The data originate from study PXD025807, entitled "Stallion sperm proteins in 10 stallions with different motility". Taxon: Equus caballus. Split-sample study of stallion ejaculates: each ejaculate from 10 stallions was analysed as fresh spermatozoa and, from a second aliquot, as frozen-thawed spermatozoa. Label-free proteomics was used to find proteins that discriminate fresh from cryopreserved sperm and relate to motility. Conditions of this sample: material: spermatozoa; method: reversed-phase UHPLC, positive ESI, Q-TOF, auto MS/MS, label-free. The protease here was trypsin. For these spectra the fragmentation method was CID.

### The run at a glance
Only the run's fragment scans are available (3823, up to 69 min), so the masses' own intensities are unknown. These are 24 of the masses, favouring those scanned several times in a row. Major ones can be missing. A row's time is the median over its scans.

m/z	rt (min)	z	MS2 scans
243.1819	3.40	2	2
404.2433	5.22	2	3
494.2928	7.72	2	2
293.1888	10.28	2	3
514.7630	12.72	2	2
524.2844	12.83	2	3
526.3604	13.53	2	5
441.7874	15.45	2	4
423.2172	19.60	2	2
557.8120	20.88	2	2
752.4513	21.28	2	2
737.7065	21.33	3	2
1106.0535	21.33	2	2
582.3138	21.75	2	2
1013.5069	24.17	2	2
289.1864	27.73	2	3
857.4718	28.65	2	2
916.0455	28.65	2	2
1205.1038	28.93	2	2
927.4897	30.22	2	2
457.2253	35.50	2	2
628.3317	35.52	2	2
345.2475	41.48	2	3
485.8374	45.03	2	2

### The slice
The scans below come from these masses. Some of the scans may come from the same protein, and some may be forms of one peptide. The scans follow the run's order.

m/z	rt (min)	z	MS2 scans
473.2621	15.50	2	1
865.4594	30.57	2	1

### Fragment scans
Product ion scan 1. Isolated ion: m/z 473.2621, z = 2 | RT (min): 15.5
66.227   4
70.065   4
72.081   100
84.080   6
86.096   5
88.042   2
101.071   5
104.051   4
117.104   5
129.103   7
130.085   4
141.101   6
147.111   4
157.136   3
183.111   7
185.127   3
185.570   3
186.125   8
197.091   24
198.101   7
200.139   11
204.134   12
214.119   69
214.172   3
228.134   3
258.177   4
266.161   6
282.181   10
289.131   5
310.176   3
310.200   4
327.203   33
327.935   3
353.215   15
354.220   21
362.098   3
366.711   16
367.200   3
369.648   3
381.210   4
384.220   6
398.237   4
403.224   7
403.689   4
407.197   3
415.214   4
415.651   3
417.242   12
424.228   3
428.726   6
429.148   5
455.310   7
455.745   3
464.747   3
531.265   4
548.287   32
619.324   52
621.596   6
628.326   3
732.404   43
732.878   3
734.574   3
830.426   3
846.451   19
Fragment annotation: immonium V at 72.081, immonium K-NH3 at 84.080, immonium L/I at 86.096, immonium M at 104.051, y1-H2O at 129.103, y1-NH3 at 130.085, y1 at 147.111, internal-LA at 185.127, a2 at 186.125, b2-NH3 at 197.091, internal-NL-CO at 200.139, y2 at 204.134, b2 at 214.119, internal-NL at 228.134, b3-NH3 at 310.176, b3 at 327.203, y7^2+ at 366.711, b4-NH3 at 381.210, b4 at 398.237, y8-NH3^2+ at 415.214, y4 at 417.242, precursor-NH3^2+ at 464.747, y5-NH3 at 531.265, y5 at 548.287, y6 at 619.324, y7 at 732.404, y8 at 846.451
Candidate: VNLAMNVGK
How sure: 99%
Other candidates: none in contention

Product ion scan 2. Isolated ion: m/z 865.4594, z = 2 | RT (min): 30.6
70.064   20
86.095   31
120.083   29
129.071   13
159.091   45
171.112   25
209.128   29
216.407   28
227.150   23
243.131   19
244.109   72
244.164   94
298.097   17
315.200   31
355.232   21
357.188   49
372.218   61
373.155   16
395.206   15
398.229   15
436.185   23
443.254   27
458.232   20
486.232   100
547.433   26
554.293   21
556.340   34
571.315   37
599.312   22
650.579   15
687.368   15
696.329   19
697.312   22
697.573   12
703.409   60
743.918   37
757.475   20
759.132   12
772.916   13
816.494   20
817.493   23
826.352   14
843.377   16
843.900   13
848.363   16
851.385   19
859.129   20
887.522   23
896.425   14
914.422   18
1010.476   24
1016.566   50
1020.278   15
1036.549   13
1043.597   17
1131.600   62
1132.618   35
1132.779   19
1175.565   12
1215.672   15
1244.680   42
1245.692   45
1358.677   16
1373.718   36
Fragment annotation: immonium P at 70.064, immonium L/I at 86.095, immonium F at 120.083, immonium W at 159.091, internal-GL at 171.112, internal-LE at 243.131, b2 at 244.109, y2 at 244.164, y3 at 315.200, b3 at 357.188, y4 at 372.218, y5 at 443.254, b4 at 486.232, y6 at 556.340, a5 at 571.315, b5 at 599.312, y13^2+ at 687.368, b6-H2O at 696.329, y7 at 703.409, y14^2+ at 743.918, y8 at 816.494, b7 at 843.377, y9 at 887.522, b8-H2O at 896.425, b8 at 914.422, y10 at 1016.566, y11 at 1131.600, y12 at 1244.680, y12 isotope at 1245.692, b12 at 1358.677, y13 at 1373.718
Candidate: WGLEIDEALFLAGAPK
How sure: 99%
Other candidates: none in contention

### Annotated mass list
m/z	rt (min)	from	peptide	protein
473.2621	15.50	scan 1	VNLAMNVGK	PKM
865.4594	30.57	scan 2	WGLEIDEALFLAGAPK	NT5C1B